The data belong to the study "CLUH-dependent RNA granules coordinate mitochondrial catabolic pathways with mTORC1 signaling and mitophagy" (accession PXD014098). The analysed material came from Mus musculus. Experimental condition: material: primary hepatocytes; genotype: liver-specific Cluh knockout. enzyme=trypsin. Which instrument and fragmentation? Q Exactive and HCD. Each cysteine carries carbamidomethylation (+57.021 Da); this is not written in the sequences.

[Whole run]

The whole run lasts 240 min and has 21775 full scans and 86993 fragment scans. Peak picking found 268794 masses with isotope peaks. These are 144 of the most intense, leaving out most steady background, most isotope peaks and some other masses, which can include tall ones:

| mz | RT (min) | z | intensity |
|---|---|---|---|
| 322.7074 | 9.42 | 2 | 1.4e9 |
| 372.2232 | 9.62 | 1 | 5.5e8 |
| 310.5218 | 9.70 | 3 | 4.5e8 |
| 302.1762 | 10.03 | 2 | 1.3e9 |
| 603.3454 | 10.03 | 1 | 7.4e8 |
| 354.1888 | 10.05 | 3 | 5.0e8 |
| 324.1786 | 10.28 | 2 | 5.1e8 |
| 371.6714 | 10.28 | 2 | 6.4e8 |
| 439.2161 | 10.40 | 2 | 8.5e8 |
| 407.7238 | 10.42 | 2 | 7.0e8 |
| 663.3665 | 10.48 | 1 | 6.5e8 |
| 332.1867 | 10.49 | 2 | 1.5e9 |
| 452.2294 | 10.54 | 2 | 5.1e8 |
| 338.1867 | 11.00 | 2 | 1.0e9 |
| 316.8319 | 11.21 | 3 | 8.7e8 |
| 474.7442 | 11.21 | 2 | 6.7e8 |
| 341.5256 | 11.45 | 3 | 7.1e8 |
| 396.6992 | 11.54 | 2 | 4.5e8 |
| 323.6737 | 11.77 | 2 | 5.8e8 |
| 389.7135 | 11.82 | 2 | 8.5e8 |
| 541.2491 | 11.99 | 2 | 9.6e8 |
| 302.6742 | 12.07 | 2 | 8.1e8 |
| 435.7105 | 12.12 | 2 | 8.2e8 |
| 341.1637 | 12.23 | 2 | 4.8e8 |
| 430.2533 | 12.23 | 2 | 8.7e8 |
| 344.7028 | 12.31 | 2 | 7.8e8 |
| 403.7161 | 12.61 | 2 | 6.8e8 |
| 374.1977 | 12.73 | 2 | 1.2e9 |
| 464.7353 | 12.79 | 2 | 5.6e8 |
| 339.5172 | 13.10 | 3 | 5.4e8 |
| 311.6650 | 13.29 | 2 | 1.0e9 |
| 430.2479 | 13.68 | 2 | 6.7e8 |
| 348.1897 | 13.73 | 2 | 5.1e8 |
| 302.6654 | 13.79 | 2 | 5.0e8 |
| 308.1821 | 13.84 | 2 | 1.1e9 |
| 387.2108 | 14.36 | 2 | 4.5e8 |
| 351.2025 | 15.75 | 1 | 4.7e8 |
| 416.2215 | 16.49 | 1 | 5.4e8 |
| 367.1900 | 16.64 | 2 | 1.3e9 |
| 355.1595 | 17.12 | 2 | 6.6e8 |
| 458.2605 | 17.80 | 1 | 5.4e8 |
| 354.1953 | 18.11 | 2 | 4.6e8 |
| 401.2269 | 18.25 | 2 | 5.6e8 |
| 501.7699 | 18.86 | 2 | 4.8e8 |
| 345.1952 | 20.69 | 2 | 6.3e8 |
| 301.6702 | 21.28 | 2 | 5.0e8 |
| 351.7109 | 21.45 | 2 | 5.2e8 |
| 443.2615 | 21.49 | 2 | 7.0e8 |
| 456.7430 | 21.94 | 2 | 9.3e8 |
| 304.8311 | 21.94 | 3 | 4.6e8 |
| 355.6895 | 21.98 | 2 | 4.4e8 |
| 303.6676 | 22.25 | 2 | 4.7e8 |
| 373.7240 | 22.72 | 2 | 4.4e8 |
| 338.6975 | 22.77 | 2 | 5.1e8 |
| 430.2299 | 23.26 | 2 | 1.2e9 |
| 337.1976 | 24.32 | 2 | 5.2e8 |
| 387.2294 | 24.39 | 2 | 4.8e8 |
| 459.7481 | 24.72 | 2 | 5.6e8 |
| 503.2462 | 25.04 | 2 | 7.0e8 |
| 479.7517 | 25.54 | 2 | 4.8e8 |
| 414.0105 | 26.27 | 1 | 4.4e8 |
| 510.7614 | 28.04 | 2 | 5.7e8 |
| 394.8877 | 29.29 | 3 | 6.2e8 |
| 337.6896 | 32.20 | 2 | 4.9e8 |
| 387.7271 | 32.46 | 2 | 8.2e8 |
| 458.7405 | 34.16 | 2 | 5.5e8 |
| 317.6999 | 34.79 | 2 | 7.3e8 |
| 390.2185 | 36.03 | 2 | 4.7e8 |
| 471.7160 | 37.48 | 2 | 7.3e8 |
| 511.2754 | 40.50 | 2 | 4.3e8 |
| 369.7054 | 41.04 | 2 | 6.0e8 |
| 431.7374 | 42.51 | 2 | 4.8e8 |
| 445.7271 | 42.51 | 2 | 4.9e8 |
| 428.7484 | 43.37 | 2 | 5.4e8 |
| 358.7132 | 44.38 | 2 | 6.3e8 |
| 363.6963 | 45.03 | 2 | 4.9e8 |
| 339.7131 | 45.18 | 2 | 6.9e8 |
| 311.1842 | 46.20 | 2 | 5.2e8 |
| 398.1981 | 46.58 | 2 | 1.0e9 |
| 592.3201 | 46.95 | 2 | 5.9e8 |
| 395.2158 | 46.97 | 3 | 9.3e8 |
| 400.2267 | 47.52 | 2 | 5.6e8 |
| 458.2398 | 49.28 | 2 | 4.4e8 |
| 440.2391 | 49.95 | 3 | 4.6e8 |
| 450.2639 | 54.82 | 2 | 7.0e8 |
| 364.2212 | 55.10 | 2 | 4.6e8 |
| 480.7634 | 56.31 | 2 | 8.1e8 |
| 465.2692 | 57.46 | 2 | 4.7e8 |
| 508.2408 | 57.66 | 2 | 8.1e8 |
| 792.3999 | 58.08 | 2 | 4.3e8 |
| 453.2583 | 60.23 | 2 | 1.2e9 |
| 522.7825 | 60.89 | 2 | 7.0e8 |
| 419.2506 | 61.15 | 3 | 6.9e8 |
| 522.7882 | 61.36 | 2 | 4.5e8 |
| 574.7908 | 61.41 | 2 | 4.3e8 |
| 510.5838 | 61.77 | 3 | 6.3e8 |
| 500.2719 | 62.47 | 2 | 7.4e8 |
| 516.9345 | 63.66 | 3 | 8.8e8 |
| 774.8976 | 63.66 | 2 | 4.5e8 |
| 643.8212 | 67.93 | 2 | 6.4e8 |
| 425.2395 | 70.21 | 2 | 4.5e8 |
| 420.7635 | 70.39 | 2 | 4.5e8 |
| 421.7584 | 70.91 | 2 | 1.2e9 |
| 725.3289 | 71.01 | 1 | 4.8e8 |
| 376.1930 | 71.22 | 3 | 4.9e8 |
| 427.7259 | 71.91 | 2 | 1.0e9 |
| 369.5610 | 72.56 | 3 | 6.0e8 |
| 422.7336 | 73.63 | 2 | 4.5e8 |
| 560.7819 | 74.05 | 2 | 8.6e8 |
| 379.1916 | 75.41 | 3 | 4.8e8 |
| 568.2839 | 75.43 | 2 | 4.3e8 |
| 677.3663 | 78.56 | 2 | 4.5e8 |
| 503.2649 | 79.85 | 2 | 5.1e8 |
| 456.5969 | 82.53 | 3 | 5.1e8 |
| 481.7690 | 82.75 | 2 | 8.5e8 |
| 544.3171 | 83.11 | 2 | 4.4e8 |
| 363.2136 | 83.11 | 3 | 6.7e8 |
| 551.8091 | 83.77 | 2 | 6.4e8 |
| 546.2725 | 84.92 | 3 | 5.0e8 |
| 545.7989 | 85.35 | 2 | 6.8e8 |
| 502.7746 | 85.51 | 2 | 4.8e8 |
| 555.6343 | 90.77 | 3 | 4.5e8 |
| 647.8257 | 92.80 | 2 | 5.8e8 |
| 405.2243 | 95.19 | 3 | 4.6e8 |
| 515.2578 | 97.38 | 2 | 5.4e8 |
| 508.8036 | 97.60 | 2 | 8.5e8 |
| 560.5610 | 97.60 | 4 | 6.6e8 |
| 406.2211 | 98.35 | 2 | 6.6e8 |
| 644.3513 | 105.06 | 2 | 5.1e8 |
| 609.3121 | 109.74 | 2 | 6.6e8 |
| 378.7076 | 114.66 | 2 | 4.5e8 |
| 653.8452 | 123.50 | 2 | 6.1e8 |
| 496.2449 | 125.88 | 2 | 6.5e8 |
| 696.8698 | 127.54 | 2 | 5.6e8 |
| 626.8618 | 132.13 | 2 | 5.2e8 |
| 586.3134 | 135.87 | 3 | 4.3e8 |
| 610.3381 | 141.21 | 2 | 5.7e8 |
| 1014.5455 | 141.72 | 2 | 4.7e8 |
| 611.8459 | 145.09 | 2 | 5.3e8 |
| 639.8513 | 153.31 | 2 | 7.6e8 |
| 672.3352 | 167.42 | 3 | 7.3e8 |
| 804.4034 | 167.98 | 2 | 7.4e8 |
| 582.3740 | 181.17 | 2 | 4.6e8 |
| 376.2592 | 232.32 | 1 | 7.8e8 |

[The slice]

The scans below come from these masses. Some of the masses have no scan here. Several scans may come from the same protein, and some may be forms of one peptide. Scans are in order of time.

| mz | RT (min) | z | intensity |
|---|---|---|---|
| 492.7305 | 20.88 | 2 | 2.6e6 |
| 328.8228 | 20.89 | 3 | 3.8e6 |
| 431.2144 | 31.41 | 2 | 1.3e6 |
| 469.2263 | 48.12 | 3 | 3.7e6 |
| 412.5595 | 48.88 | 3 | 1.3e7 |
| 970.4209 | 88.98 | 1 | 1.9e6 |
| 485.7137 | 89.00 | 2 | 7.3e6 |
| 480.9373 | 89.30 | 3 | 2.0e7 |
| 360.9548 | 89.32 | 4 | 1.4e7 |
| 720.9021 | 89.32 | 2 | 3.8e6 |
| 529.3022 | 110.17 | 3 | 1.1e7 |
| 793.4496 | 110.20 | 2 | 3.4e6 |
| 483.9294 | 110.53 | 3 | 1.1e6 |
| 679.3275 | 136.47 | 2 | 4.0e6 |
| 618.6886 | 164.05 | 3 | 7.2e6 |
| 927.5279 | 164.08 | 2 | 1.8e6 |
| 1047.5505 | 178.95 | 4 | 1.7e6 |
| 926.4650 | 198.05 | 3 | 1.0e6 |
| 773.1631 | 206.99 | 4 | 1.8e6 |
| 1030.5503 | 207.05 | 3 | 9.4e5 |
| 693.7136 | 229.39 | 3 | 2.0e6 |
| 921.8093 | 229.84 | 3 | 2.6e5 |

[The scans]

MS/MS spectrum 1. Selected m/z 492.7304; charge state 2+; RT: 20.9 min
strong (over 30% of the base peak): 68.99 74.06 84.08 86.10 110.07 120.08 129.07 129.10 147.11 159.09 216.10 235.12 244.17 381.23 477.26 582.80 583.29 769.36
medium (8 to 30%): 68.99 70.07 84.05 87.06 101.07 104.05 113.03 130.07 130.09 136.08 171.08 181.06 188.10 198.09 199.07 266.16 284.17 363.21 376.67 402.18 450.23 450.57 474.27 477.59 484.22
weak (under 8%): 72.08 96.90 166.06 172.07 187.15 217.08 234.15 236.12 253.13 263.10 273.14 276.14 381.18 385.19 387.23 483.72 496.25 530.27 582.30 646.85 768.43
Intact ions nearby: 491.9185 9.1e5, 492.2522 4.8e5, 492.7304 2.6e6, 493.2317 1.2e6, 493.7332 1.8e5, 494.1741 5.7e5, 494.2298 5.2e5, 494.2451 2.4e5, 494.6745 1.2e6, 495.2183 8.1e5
Assignment: TNWSDPHK
Estimated confidence: 0.99
Protein: L-xylulose reductase (Dcxr, Q91X52)
Interpreted peaks:
70.07,immonium P
74.06,a1
84.08,immonium K-17
87.06,immonium N
110.07,immonium H
129.10,y1-18
130.09,y1-17
147.11,y1
159.09,immonium W
188.10,a2
198.09,b2-18
199.07,b2-17
216.10,b2
235.12,int. PH
266.16,y2-18
284.17,y2
363.21,y3-18
376.67,y6-17^2
381.23,y3
385.19,y6^2
402.18,b3
484.22,parent-17^2
496.25,y4
583.29,y5
769.36,y6

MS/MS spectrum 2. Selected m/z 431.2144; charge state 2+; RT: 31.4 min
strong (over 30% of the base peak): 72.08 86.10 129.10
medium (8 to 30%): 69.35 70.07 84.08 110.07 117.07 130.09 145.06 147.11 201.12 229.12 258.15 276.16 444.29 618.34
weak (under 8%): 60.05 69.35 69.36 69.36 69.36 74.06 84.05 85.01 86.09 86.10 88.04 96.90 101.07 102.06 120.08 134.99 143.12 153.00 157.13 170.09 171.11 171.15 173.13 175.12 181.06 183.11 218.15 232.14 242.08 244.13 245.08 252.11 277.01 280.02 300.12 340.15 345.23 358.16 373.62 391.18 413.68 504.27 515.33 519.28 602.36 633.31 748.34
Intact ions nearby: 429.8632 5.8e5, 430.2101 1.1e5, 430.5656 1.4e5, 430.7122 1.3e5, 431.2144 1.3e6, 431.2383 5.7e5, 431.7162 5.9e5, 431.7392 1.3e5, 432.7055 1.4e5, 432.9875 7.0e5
Assignment: VEELDEK
Estimated confidence: 0.95
Protein: Neuralized-like protein 4 (Neurl4, Q5NCX5)
Interpreted peaks:
72.08,immonium V
84.05,immonium E-18
84.08,immonium K-17
86.10,immonium L/I
88.04,immonium D
102.06,immonium E
129.10,y1-18
130.09,y1-17
147.11,y1
201.12,a2
229.12,b2
245.08,int. DE
258.15,y2-18
276.16,y2
340.15,b3-18
358.16,b3
391.18,y3
504.27,y4
633.31,y5

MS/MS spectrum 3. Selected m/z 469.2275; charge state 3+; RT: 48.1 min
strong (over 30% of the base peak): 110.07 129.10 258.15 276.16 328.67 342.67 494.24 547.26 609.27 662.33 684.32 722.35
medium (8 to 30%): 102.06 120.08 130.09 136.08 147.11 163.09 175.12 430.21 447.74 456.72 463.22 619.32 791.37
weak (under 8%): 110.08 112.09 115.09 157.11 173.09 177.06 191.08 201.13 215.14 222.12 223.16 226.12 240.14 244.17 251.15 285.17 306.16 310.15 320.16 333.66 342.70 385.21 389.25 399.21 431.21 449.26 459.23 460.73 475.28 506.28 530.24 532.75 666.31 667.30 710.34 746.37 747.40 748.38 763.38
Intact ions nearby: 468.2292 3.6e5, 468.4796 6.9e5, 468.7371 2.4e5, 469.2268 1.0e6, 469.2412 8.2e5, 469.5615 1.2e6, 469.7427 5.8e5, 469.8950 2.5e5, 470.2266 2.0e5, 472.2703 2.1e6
Assignment: RQFDHLDSTMR
Estimated confidence: 0.99
Protein: Formimidoyltransferase-cyclodeaminase (Ftcd, Q91XD4)
Interpreted peaks:
110.07,immonium H
112.09,immonium R-17
120.08,immonium F
157.11,y1-18
175.12,y1
223.16,int. HL-28
251.15,int. HL
285.17,b2
306.16,y2
333.66,b5-18^2
342.67,b5^2
399.21,b6^2
430.21,y7^2
456.72,b7^2
463.22,parent-18^3
494.24,y4
530.24,b4-17
547.26,b4
609.27,y5
666.31,b5-18
667.30,b5-17
684.32,b5
722.35,y6

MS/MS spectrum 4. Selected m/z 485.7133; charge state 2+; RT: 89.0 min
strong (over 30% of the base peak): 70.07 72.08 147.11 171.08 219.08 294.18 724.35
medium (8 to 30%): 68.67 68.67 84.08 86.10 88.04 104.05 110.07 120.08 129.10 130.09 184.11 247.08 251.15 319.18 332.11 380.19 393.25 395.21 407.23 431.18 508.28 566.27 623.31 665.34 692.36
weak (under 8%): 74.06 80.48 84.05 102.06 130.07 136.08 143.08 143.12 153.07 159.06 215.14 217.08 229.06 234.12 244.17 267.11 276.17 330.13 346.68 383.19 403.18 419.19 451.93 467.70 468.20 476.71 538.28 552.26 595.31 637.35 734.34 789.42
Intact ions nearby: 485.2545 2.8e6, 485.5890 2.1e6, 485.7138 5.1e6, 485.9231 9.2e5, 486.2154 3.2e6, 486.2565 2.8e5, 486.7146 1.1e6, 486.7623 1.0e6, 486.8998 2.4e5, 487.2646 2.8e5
Assignment: DMTDDVFK
Estimated confidence: 0.99
Protein: Formimidoyltransferase-cyclodeaminase (Ftcd, Q91XD4)
Interpreted peaks:
72.08,immonium V
74.06,immonium T
84.08,immonium K-17
88.04,a1
104.05,immonium M
120.08,immonium F
129.10,y1-18
130.09,y1-17
147.11,y1
219.08,a2
229.06,b2-18
247.08,b2
276.17,y2-18
294.18,y2
330.13,int. DDV
332.11,int. TDD
393.25,y3
419.19,y7-18^2
431.18,int. TDDV
476.71,parent-18^2
508.28,y4
623.31,y5
724.35,y6
Likely interfering peptide: IHEWVPPSTPYK (3+, m/z 485.25): b2 251.15, b3 380.19, y3 407.23, b4 566.27, b5 665.34, y6 692.36, y7 789.42

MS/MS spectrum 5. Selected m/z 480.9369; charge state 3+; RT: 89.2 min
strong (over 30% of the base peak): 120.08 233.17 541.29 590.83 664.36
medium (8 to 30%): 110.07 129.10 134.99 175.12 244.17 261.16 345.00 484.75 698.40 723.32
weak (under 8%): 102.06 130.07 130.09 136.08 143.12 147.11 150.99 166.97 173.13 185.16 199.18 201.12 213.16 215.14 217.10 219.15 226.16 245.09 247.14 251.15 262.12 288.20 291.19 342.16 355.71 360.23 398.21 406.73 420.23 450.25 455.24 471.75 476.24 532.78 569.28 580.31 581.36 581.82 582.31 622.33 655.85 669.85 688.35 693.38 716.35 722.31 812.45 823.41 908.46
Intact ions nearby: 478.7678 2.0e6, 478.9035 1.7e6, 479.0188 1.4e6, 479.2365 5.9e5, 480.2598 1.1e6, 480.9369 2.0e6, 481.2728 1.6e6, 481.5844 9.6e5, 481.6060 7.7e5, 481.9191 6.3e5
Assignment: LFVLEEEHRIR
Estimated confidence: 0.99
Protein: Formimidoyltransferase-cyclodeaminase (Ftcd, Q91XD4)
Interpreted peaks:
102.06,immonium E
110.07,immonium H
120.08,immonium F
175.12,y1
185.16,int. VL-28
213.16,int. VL
219.15,int. FV-28
233.17,a2
247.14,int. FV
261.16,b2
288.20,y2
291.19,y4^2
355.71,y5^2
360.23,b3
420.23,y6^2
476.24,y7-17^2
484.75,y7^2
532.78,y8-17^2
541.29,y8^2
581.36,y4
581.82,y9-18^2
582.31,y9-17^2
590.83,y9^2
655.85,y10-17^2
664.36,y10^2
693.38,y5-17

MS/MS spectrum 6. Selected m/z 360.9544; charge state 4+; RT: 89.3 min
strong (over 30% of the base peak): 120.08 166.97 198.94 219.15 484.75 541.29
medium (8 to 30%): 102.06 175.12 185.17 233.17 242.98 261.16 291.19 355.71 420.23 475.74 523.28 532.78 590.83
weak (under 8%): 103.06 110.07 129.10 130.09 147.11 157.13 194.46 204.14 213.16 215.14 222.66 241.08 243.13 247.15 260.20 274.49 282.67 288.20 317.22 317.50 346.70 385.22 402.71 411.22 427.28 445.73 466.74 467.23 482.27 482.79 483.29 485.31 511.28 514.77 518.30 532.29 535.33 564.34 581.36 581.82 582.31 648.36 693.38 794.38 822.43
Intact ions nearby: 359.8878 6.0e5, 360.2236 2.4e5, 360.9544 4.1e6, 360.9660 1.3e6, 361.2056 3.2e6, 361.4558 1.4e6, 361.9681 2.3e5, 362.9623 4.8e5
The same neutral mass as scan 5, at another charge and at about the same time. The peaks in common include scan 5's y2, y4, y4^2, y5^2, y6^2, y7^2, y8^2 and y9^2.
Assignment: LFVLEEEHRIR
Estimated confidence: 0.99
Protein: Formimidoyltransferase-cyclodeaminase (Ftcd, Q91XD4)
Interpreted peaks:
102.06,immonium E
110.07,immonium H
120.08,immonium F
175.12,y1
185.17,int. VL-28
194.46,y4^3
213.16,int. VL
215.14,int. LE-28
219.15,int. FV-28
222.66,y3^2
233.17,a2
243.13,int. LE
247.15,int. FV
261.16,b2
282.67,y4-17^2
288.20,y2
291.19,y4^2
346.70,y5-18^2
355.71,y5^2
411.22,y6-18^2
420.23,y6^2
427.28,y3-17
475.74,y7-18^2
484.75,y7^2
532.29,y8-18^2
532.78,y8-17^2
541.29,y8^2
564.34,y4-17
581.36,y4
581.82,y9-18^2
582.31,y9-17^2
590.83,y9^2
693.38,y5-17
822.43,y6-17

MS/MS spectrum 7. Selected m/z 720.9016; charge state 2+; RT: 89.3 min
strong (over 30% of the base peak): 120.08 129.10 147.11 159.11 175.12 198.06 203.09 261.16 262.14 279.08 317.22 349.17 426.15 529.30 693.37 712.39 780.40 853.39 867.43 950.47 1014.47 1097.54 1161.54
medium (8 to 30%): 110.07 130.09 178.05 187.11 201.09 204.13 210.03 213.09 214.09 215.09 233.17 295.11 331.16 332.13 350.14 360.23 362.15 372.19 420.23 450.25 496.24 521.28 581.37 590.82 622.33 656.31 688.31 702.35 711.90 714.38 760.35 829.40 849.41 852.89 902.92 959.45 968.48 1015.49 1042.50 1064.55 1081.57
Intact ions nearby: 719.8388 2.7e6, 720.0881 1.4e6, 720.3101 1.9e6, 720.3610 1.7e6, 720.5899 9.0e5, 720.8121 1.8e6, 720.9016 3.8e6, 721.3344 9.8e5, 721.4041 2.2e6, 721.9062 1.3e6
Same neutral mass as scan 6, in a different charge state and at about the same time. Recurring here: that scan's b2, y1, y4, y6^2 and y9^2.
Assignment: LFVLEEEHRIR
Estimated confidence: 0.99
Protein: Formimidoyltransferase-cyclodeaminase (Ftcd, Q91XD4)
Interpreted peaks:
110.07,immonium H
120.08,immonium F
175.12,y1
233.17,a2
261.16,b2
360.23,b3
420.23,y6^2
581.37,y4
590.82,y9^2
693.37,y5-17
711.90,parent-18^2
712.39,parent-17^2
950.47,y7-18
968.48,y7
1064.55,y8-17
1081.57,y8
Likely interfering peptide: M(+15.99)MFM(+15.99)SSATAFQR (2+, m/z 720.31): b2 279.08, b3 426.15, y3 450.25, y4 521.28, y5 622.33, y7 780.40, y8 867.43, y9 1014.47, y10 1161.54

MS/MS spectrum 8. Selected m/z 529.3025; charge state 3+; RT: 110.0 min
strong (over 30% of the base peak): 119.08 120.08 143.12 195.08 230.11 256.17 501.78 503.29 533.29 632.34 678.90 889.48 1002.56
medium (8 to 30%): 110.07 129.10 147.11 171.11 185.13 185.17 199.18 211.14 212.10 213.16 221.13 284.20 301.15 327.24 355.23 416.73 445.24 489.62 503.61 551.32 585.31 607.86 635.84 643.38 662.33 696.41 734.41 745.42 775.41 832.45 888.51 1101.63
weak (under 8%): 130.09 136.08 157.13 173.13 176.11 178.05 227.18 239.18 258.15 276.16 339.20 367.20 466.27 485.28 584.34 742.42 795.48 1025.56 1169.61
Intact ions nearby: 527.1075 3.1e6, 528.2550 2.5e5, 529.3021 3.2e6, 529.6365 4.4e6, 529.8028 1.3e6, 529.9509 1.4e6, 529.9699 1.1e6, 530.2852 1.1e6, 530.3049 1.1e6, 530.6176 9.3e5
Assignment: TQAALVLGSLEARKE
Estimated confidence: 0.99
Protein: Formimidoyltransferase-cyclodeaminase (Ftcd, Q91XD4)
Interpreted peaks:
157.13,int. AL-28
185.13,int. AL
185.17,int. LV-28
212.10,b2-18
213.16,int. LV
230.11,b2
256.17,int. AAL
258.15,y2-18
276.16,y2
301.15,b3
355.23,int. AALV
416.73,y7^2
445.24,y8^2
485.28,y4-18
501.78,y9^2
551.32,y10^2
584.34,b6
607.86,y11^2
632.34,y5
643.38,y12^2
678.90,y13^2
734.41,y14-17^2
745.42,y6
832.45,y7
889.48,y8
1002.56,y9
1101.63,y10
Likely interfering peptide: VAIIEPGGFR (2+, m/z 529.80): b2 171.11, b3 284.20, y5 533.29, y6 662.33, y7 775.41

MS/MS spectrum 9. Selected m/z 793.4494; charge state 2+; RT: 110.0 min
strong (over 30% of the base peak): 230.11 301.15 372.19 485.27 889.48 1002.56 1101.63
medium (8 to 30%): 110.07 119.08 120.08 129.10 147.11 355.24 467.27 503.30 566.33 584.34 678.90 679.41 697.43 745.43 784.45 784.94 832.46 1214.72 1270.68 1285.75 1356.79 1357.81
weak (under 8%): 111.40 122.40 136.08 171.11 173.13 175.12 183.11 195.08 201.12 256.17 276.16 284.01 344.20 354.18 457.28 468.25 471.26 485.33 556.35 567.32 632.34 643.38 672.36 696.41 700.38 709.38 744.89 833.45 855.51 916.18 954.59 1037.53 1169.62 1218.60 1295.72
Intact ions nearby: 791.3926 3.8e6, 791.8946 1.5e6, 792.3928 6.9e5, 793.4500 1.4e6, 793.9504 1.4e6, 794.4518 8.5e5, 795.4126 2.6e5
Same neutral mass as scan 8, at another charge and at about the same time. The peaks in common include scan 8's y5, y6, y7, y8, y9, y10, y12^2 and y13^2.
Assignment: TQAALVLGSLEARKE
Estimated confidence: 0.99
Protein: Formimidoyltransferase-cyclodeaminase (Ftcd, Q91XD4)
Interpreted peaks:
171.11,int. LG
173.13,int. SL-28
183.11,int. SL-18
201.12,int. SL
230.11,b2
256.17,int. AAL
276.16,y2
301.15,b3
354.18,b4-18
355.24,int. AALV
372.19,b4
457.28,a5
467.27,b5-18
468.25,b5-17
485.27,b5
503.30,y4
556.35,a6
566.33,b6-18
584.34,b6
632.34,y5
643.38,y12^2
678.90,y13^2
679.41,b7-18
697.43,b7
745.43,y6
784.45,parent-18^2
784.94,parent-17^2
832.46,y7
889.48,y8
1002.56,y9
1101.63,y10
1214.72,y11
1285.75,y12
1356.79,y13

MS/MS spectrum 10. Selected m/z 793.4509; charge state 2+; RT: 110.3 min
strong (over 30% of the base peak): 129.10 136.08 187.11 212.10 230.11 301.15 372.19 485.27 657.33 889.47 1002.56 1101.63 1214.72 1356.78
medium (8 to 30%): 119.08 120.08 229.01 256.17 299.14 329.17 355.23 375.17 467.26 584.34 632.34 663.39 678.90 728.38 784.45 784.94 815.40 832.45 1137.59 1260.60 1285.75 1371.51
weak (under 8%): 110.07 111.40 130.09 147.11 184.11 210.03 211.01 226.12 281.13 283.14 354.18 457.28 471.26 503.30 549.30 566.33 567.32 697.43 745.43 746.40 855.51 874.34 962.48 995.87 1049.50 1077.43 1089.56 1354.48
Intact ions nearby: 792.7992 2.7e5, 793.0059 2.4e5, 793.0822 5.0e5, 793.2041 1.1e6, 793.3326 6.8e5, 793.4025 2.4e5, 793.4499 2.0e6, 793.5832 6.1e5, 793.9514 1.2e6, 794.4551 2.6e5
The same neutral mass as scan 8, in a different charge state and at about the same time. Shared peaks include scan 8's b6, y5, y6, y7, y8, y9, y10 and y13^2.
Assignment: TQAALVLGSLEARKE
Estimated confidence: 0.99
Protein: Formimidoyltransferase-cyclodeaminase (Ftcd, Q91XD4)
Interpreted peaks:
212.10,b2-18
230.11,b2
256.17,int. AAL
283.14,b3-18
301.15,b3
354.18,b4-18
355.23,int. AALV
372.19,b4
457.28,a5
467.26,b5-18
485.27,b5
503.30,y4
566.33,b6-18
567.32,b6-17
584.34,b6
632.34,y5
678.90,y13^2
697.43,b7
745.43,y6
784.45,parent-18^2
784.94,parent-17^2
832.45,y7
889.47,y8
1002.56,y9
1101.63,y10
1214.72,y11
1285.75,y12
1356.78,y13

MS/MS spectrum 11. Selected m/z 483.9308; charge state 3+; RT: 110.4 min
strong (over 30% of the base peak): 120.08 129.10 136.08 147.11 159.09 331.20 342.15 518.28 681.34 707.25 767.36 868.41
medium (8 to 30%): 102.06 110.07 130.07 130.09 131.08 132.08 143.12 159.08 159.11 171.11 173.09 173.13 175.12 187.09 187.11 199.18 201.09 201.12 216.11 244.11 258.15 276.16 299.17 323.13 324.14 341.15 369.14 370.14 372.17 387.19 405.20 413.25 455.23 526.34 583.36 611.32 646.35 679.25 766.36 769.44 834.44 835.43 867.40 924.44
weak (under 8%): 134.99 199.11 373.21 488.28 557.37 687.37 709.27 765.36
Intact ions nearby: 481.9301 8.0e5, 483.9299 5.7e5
Assignment: KVQGIGWYLEEK
Estimated confidence: 0.99
Protein: Formimidoyltransferase-cyclodeaminase (Ftcd, Q91XD4)
Interpreted peaks:
102.06,immonium E
129.10,y1-18
130.07,y2-17^2
130.09,y1-17
136.08,immonium Y
143.12,int. GI-28
147.11,y1
159.09,immonium W
171.11,int. GI
216.11,int. GW-28
244.11,int. GW
258.15,y2-18
276.16,y2
299.17,int. QGI
387.19,y3-18
405.20,y3
413.25,b4
518.28,y4
526.34,b5
583.36,b6
681.34,y5
769.44,b7
924.44,y7

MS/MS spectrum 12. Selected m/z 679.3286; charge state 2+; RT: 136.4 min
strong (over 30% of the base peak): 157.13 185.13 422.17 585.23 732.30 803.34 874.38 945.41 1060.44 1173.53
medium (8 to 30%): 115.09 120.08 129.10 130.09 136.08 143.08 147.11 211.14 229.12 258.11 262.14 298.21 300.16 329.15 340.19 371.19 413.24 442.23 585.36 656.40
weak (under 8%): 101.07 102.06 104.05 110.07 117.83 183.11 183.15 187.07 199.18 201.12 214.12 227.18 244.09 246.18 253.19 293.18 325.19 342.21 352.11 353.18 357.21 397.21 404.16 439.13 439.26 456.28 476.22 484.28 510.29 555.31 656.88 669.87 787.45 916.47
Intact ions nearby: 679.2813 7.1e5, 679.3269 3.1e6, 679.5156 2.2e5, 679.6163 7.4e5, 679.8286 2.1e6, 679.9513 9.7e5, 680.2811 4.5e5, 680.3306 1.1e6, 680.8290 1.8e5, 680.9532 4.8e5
Assignment: ALLDAAAFYCDK
Estimated confidence: 0.99
Protein: Formimidoyltransferase-cyclodeaminase (Ftcd, Q91XD4)
Interpreted peaks:
115.09,int. AA-28
120.08,immonium F
129.10,y1-18
130.09,y1-17
136.08,immonium Y
143.08,int. AA
147.11,y1
157.13,a2
185.13,b2
187.07,int. DA
199.18,int. LL-28
201.12,int. LD-28
214.12,int. AAA
227.18,int. LL
229.12,int. LD
258.11,int. DAA
262.14,y2
298.21,b3
300.16,int. LDA
329.15,int. DAAA
342.21,int. LLD
371.19,int. LDAA
404.16,y3-18
413.24,b4
422.17,y3
439.13,int. YCD
456.28,a5
484.28,b5
555.31,b6
585.23,y4
732.30,y5
803.34,y6
874.38,y7
945.41,y8
1060.44,y9
1173.53,y10

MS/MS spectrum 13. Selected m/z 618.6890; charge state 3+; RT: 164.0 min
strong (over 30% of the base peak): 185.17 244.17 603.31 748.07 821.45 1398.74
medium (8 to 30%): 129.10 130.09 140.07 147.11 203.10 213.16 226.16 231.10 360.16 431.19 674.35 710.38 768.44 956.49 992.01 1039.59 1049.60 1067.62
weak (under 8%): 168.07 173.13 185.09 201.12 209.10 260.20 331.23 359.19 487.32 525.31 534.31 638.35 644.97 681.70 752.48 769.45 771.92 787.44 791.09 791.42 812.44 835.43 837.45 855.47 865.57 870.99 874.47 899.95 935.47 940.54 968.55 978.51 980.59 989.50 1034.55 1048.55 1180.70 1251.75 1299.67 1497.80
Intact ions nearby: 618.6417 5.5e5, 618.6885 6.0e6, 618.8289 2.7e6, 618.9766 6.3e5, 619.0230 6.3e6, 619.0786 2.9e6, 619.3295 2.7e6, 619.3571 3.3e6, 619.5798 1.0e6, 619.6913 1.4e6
Assignment: LVVNRLGLDSLAPFDPK
Estimated confidence: 0.99
Protein: Formimidoyltransferase-cyclodeaminase (Ftcd, Q91XD4)
Interpreted peaks:
129.10,y1-18
130.09,y1-17
147.11,y1
173.13,int. SL-28
185.17,a2
201.12,int. SL
213.16,b2
226.16,y2-18
244.17,y2
359.19,y3
360.16,int. PFD
431.19,int. APFD
525.31,b10-18^2
534.31,b10^2
603.31,y5
674.35,y6
752.48,b7
771.92,y14^2
787.44,y7
812.44,y15-18^2
821.45,y15^2
865.57,b8
870.99,y16^2
874.47,y8
980.59,b9
989.50,y9
1067.62,b10
1180.70,b11
1251.75,b12

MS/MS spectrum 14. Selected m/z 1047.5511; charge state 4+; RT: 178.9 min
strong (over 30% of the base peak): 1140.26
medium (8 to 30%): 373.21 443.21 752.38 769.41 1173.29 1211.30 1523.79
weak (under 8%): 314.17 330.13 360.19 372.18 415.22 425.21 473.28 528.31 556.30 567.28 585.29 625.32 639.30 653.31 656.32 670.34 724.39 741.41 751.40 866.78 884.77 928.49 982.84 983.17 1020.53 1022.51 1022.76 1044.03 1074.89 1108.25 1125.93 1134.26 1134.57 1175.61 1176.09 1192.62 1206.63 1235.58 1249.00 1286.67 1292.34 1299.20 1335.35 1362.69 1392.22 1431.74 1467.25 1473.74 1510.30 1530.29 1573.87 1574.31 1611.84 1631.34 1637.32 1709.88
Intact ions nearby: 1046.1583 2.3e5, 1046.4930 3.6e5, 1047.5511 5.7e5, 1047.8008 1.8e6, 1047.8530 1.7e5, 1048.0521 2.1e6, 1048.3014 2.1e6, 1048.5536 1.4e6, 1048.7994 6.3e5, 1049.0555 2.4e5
Assignment: LAEELNVPVYLYGEAAQTPSRQTLPAIRAGEYEALPEK
Estimated confidence: 0.90
Protein: Formimidoyltransferase-cyclodeaminase (Ftcd, Q91XD4)
Interpreted peaks:
314.17,b3
330.13,int. AEE
360.19,int. PVY
372.18,int. EEL
373.21,y3
415.22,a4
425.21,b4-18
443.21,b4
473.28,int. PVYL
528.31,a5
556.30,b5
653.31,b6-17
670.34,b6
741.41,a7
751.40,b7-18
752.38,b7-17
769.41,b7
928.49,y26^3
982.84,y27^3
983.17,y27^3 iso1
1020.53,y28^3
1074.89,y29^3
1140.26,y31^3
1173.29,y32^3
1206.63,b22-18^2
1211.30,y33^3
1249.00,y34^3
1299.20,y24^2
1362.69,b25-17^2
1392.22,y26^2
1473.74,y27^2
1530.29,y28^2
1611.84,y29^2
1709.88,y31^2

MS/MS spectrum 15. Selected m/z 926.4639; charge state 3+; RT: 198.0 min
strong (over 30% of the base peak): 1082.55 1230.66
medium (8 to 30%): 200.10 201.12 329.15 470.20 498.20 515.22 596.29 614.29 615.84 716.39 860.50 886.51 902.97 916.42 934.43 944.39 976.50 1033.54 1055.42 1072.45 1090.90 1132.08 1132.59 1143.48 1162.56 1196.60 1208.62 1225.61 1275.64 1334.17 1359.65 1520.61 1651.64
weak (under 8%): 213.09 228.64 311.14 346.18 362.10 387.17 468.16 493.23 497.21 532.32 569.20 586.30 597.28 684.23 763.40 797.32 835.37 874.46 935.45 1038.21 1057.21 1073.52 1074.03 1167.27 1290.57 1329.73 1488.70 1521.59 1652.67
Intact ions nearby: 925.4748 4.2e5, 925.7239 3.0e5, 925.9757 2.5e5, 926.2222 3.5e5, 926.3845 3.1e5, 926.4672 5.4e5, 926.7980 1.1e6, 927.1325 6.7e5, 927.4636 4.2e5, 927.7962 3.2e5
Assignment: QAEWVPDFGPSSFVPSWGATVTGARK
Estimated confidence: 0.90
Protein: Formimidoyltransferase-cyclodeaminase (Ftcd, Q91XD4)
Interpreted peaks:
200.10,b2
201.12,int. TV
213.09,int. PD
311.14,b3-18
329.15,b3
387.17,int. AEW
497.21,b4-18
498.20,b4-17
515.22,b4
532.32,y5
586.30,a5
596.29,b5-18
597.28,b5-17
614.29,b5
615.84,y12^2
860.50,y9
874.46,y17^2
902.97,y18^2
976.50,y19^2
1074.03,y21-17^2
1082.55,y21^2
1132.08,y22^2
1132.59,y22^2 iso1
1230.66,y12
1329.73,y13

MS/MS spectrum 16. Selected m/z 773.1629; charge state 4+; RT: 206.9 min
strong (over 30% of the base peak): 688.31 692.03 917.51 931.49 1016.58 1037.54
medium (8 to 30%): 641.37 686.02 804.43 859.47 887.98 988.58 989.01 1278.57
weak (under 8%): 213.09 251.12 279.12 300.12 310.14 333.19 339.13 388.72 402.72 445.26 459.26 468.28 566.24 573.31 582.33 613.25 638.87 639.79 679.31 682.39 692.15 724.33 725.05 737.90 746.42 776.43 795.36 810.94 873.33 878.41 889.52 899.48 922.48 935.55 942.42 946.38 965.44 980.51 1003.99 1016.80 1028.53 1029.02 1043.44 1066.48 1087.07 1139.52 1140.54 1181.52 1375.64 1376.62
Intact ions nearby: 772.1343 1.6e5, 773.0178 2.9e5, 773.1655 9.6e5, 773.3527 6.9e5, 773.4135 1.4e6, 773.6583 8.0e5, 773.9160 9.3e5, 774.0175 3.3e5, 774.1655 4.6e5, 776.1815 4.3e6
Assignment: ERIIEYLVPDSGPEQSLLDTSLRGFVR
Estimated confidence: 0.99
Protein: Formimidoyltransferase-cyclodeaminase (Ftcd, Q91XD4)
Interpreted peaks:
213.09,int. PD
300.12,int. PDS
402.72,b6^2
459.26,b7^2
468.28,y8^2
573.31,y15^3
582.33,y10^2
638.87,y11^2
641.37,b5
682.39,y12^2
692.03,y19^3
725.05,y20^3
737.90,y13-17^2
746.42,y13^2
776.43,a6
804.43,b6
810.94,y14^2
859.47,y15^2
887.98,y16^2
889.52,a7
917.51,b7
922.48,y17-18^2
931.49,y17^2
935.55,y8
988.58,a8
989.01,y18^2
1016.58,b8
1028.53,y19-18^2
1029.02,y19-17^2
1037.54,y19^2
1087.07,y20^2
Likely interfering peptide: FMVQSMFAPPDTSDMEAVWK (3+, m/z 773.02): b2 279.12, y2 333.19, y7 878.41, b8 942.42, y8 965.44, y9 1066.48, y10 1181.52, y11 1278.57

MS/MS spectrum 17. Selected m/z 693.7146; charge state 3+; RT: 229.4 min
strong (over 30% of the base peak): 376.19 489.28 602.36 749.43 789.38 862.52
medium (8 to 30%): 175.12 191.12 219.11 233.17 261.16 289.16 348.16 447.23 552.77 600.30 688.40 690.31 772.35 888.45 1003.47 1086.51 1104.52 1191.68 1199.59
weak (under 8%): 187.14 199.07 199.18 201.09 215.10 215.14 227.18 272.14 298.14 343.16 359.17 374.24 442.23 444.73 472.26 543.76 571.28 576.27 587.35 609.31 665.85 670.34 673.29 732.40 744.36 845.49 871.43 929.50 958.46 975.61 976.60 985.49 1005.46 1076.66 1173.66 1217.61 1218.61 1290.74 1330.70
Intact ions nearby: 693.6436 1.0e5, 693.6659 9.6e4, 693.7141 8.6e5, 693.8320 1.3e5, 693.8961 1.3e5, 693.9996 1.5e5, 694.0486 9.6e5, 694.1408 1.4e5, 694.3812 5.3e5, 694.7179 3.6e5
Assignment: FAEVENVVDTILFLLSNR
Estimated confidence: 0.90
Protein: L-xylulose reductase (Dcxr, Q91X52)
Interpreted peaks:
175.12,y1
187.14,int. TI-28
191.12,a2
199.18,int. IL-28
201.09,int. AE
215.10,int. VD
215.14,int. TI
219.11,b2
227.18,int. IL
233.17,int. LF-28
261.16,int. LF
272.14,y2-17
289.16,y2
343.16,int. VEN
348.16,b3
359.17,y3-17
374.24,int. ILF
376.19,y3
442.23,int. VENV
447.23,b4
472.26,y4-17
489.28,y4
576.27,b5
602.36,y5
673.29,b6-17
690.31,b6
732.40,y6-17
749.43,y6
772.35,b7-17
789.38,b7
845.49,y7-17
862.52,y7
871.43,b8-17
888.45,b8
975.61,y8
1003.47,b9
1086.51,b10-18
1104.52,b10
1173.66,y10-18
1191.68,y10
1199.59,b11-18
1217.61,b11
1218.61,b11 iso1
1290.74,y11
1330.70,b12

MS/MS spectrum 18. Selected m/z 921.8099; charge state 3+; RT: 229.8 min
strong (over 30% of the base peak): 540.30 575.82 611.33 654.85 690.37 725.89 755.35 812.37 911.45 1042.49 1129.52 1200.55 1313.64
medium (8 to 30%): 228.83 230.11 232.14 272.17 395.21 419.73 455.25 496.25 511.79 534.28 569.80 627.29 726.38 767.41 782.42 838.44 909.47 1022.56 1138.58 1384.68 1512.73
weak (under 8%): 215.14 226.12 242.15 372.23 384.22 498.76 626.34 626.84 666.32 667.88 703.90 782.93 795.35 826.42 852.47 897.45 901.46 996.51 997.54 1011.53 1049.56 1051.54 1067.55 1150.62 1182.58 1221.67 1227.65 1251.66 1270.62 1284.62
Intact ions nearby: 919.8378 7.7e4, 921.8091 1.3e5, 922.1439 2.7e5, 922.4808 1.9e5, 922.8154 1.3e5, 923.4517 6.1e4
Assignment: SAAPGGGSVAAAVAALGAALASMVGQMTYGR
Estimated confidence: 0.90
Protein: Formimidoyltransferase-cyclodeaminase (Ftcd, Q91XD4)
Interpreted peaks:
226.12,int. APG
230.11,b3
232.14,y2
242.15,int. VAA
395.21,y3
496.25,y4
627.29,y5
666.32,b9-18
755.35,b10
795.35,y7-17
812.37,y7
826.42,b11
897.45,b12
911.45,y8
996.51,b13
1042.49,y9
1049.56,b14-18
1067.55,b14
1129.52,y10
1138.58,b15
1200.55,y11
1251.66,b16
1313.64,y12
1384.68,y13
1512.73,y15

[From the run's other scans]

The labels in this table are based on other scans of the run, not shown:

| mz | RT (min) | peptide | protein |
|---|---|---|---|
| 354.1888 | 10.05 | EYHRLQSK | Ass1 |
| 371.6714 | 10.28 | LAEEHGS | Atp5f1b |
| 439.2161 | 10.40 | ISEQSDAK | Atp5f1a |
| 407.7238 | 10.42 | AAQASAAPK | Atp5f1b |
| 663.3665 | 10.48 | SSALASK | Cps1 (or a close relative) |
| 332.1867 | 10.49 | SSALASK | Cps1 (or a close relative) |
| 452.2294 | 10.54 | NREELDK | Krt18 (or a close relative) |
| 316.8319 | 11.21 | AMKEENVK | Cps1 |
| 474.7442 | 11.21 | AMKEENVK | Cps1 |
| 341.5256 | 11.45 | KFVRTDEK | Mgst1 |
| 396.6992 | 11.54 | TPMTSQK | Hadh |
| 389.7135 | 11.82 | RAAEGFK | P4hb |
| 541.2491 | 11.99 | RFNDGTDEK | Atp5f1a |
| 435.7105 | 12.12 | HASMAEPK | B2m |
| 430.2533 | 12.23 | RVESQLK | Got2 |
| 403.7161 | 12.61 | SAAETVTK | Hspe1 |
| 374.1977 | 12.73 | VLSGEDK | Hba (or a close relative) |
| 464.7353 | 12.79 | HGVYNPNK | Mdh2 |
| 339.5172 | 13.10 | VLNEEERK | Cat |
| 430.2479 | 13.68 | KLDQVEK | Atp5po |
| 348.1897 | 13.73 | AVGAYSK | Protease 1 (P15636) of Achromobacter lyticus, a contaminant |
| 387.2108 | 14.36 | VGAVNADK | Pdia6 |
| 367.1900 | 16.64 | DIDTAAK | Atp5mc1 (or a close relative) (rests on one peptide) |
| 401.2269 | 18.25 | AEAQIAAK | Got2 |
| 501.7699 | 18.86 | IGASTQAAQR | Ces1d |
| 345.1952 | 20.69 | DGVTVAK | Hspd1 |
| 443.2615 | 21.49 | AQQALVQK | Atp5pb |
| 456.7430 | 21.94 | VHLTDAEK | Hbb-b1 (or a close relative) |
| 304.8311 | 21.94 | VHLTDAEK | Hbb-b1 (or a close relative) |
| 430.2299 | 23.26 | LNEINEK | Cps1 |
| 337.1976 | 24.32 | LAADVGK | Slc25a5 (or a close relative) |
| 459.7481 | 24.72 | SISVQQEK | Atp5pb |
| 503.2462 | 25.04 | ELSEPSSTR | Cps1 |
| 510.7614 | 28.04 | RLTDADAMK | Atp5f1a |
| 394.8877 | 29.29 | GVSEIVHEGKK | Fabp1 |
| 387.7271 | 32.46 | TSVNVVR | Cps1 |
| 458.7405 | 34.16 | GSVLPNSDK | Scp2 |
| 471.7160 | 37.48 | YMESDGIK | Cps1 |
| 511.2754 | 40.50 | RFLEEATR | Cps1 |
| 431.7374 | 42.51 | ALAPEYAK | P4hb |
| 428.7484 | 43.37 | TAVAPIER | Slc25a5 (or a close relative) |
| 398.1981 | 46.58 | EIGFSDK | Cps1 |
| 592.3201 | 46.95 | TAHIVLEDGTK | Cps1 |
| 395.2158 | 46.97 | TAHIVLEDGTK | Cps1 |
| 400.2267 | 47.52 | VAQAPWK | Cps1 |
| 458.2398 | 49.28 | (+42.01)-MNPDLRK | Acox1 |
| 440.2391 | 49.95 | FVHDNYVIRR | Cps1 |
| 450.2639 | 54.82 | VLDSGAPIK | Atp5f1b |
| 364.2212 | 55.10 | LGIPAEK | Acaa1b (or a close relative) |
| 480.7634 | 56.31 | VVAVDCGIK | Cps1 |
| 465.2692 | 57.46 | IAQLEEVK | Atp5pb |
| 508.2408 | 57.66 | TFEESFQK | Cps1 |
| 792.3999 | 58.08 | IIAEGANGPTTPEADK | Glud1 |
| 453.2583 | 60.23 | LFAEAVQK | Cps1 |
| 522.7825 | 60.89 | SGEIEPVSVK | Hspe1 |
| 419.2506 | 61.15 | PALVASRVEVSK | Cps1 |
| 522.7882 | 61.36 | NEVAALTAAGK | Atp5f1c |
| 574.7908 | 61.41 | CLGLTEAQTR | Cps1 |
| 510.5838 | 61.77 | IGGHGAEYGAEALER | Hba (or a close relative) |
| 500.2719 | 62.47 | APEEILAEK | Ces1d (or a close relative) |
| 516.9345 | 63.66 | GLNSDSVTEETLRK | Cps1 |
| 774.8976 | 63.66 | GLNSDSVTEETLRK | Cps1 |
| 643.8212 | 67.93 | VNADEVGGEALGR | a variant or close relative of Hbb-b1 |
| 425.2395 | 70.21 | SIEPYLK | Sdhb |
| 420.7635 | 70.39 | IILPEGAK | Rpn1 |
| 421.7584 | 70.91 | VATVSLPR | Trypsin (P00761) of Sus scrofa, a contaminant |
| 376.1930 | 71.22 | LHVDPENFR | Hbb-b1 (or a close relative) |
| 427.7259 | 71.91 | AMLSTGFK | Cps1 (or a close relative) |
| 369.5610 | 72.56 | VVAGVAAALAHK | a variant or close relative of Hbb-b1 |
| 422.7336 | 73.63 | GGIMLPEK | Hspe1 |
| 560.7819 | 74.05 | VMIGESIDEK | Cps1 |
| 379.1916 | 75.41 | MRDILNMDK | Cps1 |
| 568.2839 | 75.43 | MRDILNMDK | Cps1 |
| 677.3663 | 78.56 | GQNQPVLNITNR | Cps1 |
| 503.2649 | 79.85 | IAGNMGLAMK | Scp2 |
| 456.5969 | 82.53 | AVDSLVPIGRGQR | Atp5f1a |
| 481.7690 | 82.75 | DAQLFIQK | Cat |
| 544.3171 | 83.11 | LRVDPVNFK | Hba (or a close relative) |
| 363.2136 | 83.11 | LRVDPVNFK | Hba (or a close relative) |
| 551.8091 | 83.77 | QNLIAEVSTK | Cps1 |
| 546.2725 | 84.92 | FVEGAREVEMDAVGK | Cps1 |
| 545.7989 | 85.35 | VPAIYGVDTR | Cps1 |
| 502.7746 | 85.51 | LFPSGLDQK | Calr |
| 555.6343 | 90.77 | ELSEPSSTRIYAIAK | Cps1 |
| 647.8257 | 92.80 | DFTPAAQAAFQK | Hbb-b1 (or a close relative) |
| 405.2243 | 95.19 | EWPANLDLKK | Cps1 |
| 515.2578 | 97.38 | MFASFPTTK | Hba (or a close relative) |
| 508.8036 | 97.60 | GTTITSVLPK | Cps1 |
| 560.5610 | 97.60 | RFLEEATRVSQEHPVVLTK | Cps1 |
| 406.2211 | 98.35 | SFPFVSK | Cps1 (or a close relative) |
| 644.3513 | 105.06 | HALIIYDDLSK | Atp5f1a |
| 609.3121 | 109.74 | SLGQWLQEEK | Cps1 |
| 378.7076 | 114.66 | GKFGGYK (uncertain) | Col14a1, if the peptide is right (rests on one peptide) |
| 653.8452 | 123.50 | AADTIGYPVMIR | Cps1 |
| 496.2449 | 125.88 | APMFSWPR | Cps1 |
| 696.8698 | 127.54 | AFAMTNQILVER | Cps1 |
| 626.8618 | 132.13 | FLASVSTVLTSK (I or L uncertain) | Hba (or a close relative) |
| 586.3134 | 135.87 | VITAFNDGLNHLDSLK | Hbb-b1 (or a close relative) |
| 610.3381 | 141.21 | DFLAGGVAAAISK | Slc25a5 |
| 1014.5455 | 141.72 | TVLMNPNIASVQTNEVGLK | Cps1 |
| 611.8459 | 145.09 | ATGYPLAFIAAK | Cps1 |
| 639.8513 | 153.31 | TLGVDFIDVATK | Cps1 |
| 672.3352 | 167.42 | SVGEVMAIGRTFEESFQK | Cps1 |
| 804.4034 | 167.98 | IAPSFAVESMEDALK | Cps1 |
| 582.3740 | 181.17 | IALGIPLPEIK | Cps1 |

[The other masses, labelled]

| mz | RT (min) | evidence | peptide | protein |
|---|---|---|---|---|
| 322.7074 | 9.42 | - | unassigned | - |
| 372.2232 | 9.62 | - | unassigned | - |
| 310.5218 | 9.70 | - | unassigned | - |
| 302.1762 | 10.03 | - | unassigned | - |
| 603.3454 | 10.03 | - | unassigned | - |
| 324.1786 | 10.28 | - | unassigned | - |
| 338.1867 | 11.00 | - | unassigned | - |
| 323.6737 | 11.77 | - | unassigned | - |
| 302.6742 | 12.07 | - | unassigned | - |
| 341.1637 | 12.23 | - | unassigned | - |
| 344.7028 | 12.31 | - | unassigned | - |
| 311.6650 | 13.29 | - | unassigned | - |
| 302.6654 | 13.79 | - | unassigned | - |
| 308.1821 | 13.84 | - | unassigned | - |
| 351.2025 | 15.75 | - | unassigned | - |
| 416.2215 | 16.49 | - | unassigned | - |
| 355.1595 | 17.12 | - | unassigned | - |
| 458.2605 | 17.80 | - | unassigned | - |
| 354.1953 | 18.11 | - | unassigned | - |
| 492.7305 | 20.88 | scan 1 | TNWSDPHK | Dcxr |
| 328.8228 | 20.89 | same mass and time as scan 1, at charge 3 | TNWSDPHK | Dcxr |
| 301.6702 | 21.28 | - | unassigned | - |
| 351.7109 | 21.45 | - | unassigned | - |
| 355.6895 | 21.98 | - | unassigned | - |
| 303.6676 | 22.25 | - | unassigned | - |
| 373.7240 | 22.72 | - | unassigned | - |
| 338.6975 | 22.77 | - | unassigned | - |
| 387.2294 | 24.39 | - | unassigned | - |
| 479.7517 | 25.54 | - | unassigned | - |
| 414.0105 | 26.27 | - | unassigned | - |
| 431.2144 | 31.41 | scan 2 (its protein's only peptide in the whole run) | VEELDEK | Neurl4 (rests on one peptide) |
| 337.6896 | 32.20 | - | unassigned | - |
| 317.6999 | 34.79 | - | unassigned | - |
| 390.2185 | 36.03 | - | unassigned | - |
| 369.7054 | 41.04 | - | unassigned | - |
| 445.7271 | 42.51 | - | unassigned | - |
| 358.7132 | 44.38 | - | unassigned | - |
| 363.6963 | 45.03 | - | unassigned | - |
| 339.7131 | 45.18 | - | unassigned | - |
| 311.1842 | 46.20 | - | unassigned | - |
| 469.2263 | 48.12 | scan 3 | RQFDHLDSTMR | Ftcd |
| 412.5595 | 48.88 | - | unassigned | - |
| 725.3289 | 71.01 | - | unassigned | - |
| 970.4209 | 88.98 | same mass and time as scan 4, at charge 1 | DMTDDVFK | Ftcd |
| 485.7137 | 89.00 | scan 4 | DMTDDVFK | Ftcd |
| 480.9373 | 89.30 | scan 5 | LFVLEEEHRIR | Ftcd |
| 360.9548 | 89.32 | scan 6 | LFVLEEEHRIR | Ftcd |
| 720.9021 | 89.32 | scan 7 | LFVLEEEHRIR | Ftcd |
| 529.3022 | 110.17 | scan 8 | TQAALVLGSLEARKE | Ftcd |
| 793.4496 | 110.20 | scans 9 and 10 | TQAALVLGSLEARKE | Ftcd |
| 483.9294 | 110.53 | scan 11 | KVQGIGWYLEEK | Ftcd |
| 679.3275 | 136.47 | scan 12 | ALLDAAAFYCDK | Ftcd |
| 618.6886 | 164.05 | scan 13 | LVVNRLGLDSLAPFDPK | Ftcd |
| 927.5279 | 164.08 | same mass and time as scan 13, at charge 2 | LVVNRLGLDSLAPFDPK | Ftcd |
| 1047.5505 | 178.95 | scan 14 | LAEELNVPVYLYGEAAQTPSRQTLPAIRAGEYEALPEK | Ftcd |
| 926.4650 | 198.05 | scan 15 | QAEWVPDFGPSSFVPSWGATVTGARK | Ftcd |
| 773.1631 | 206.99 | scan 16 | ERIIEYLVPDSGPEQSLLDTSLRGFVR | Ftcd |
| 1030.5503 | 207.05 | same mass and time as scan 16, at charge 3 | ERIIEYLVPDSGPEQSLLDTSLRGFVR | Ftcd |
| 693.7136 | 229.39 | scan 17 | FAEVENVVDTILFLLSNR | Dcxr |
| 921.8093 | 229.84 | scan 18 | SAAPGGGSVAAAVAALGAALASMVGQMTYGR | Ftcd |
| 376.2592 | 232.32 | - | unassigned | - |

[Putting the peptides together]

- Scans 1 and 17: 2 peptides of L-xylulose reductase (Dcxr, Q91X52). These scans cover residues 189-196 and 209-226 of its 244 residues.
- Scans 3, 4, 5, 6, 7, 8, 9, 10, 11, 12, 13, 14, 15, 16 and 18: 11 peptides of Formimidoyltransferase-cyclodeaminase (Ftcd, Q91XD4). These scans cover residues 115-152, 155-180, 218-229, 277-288, 291-345, 351-392, 504-511 and 527-541 of its 541 residues.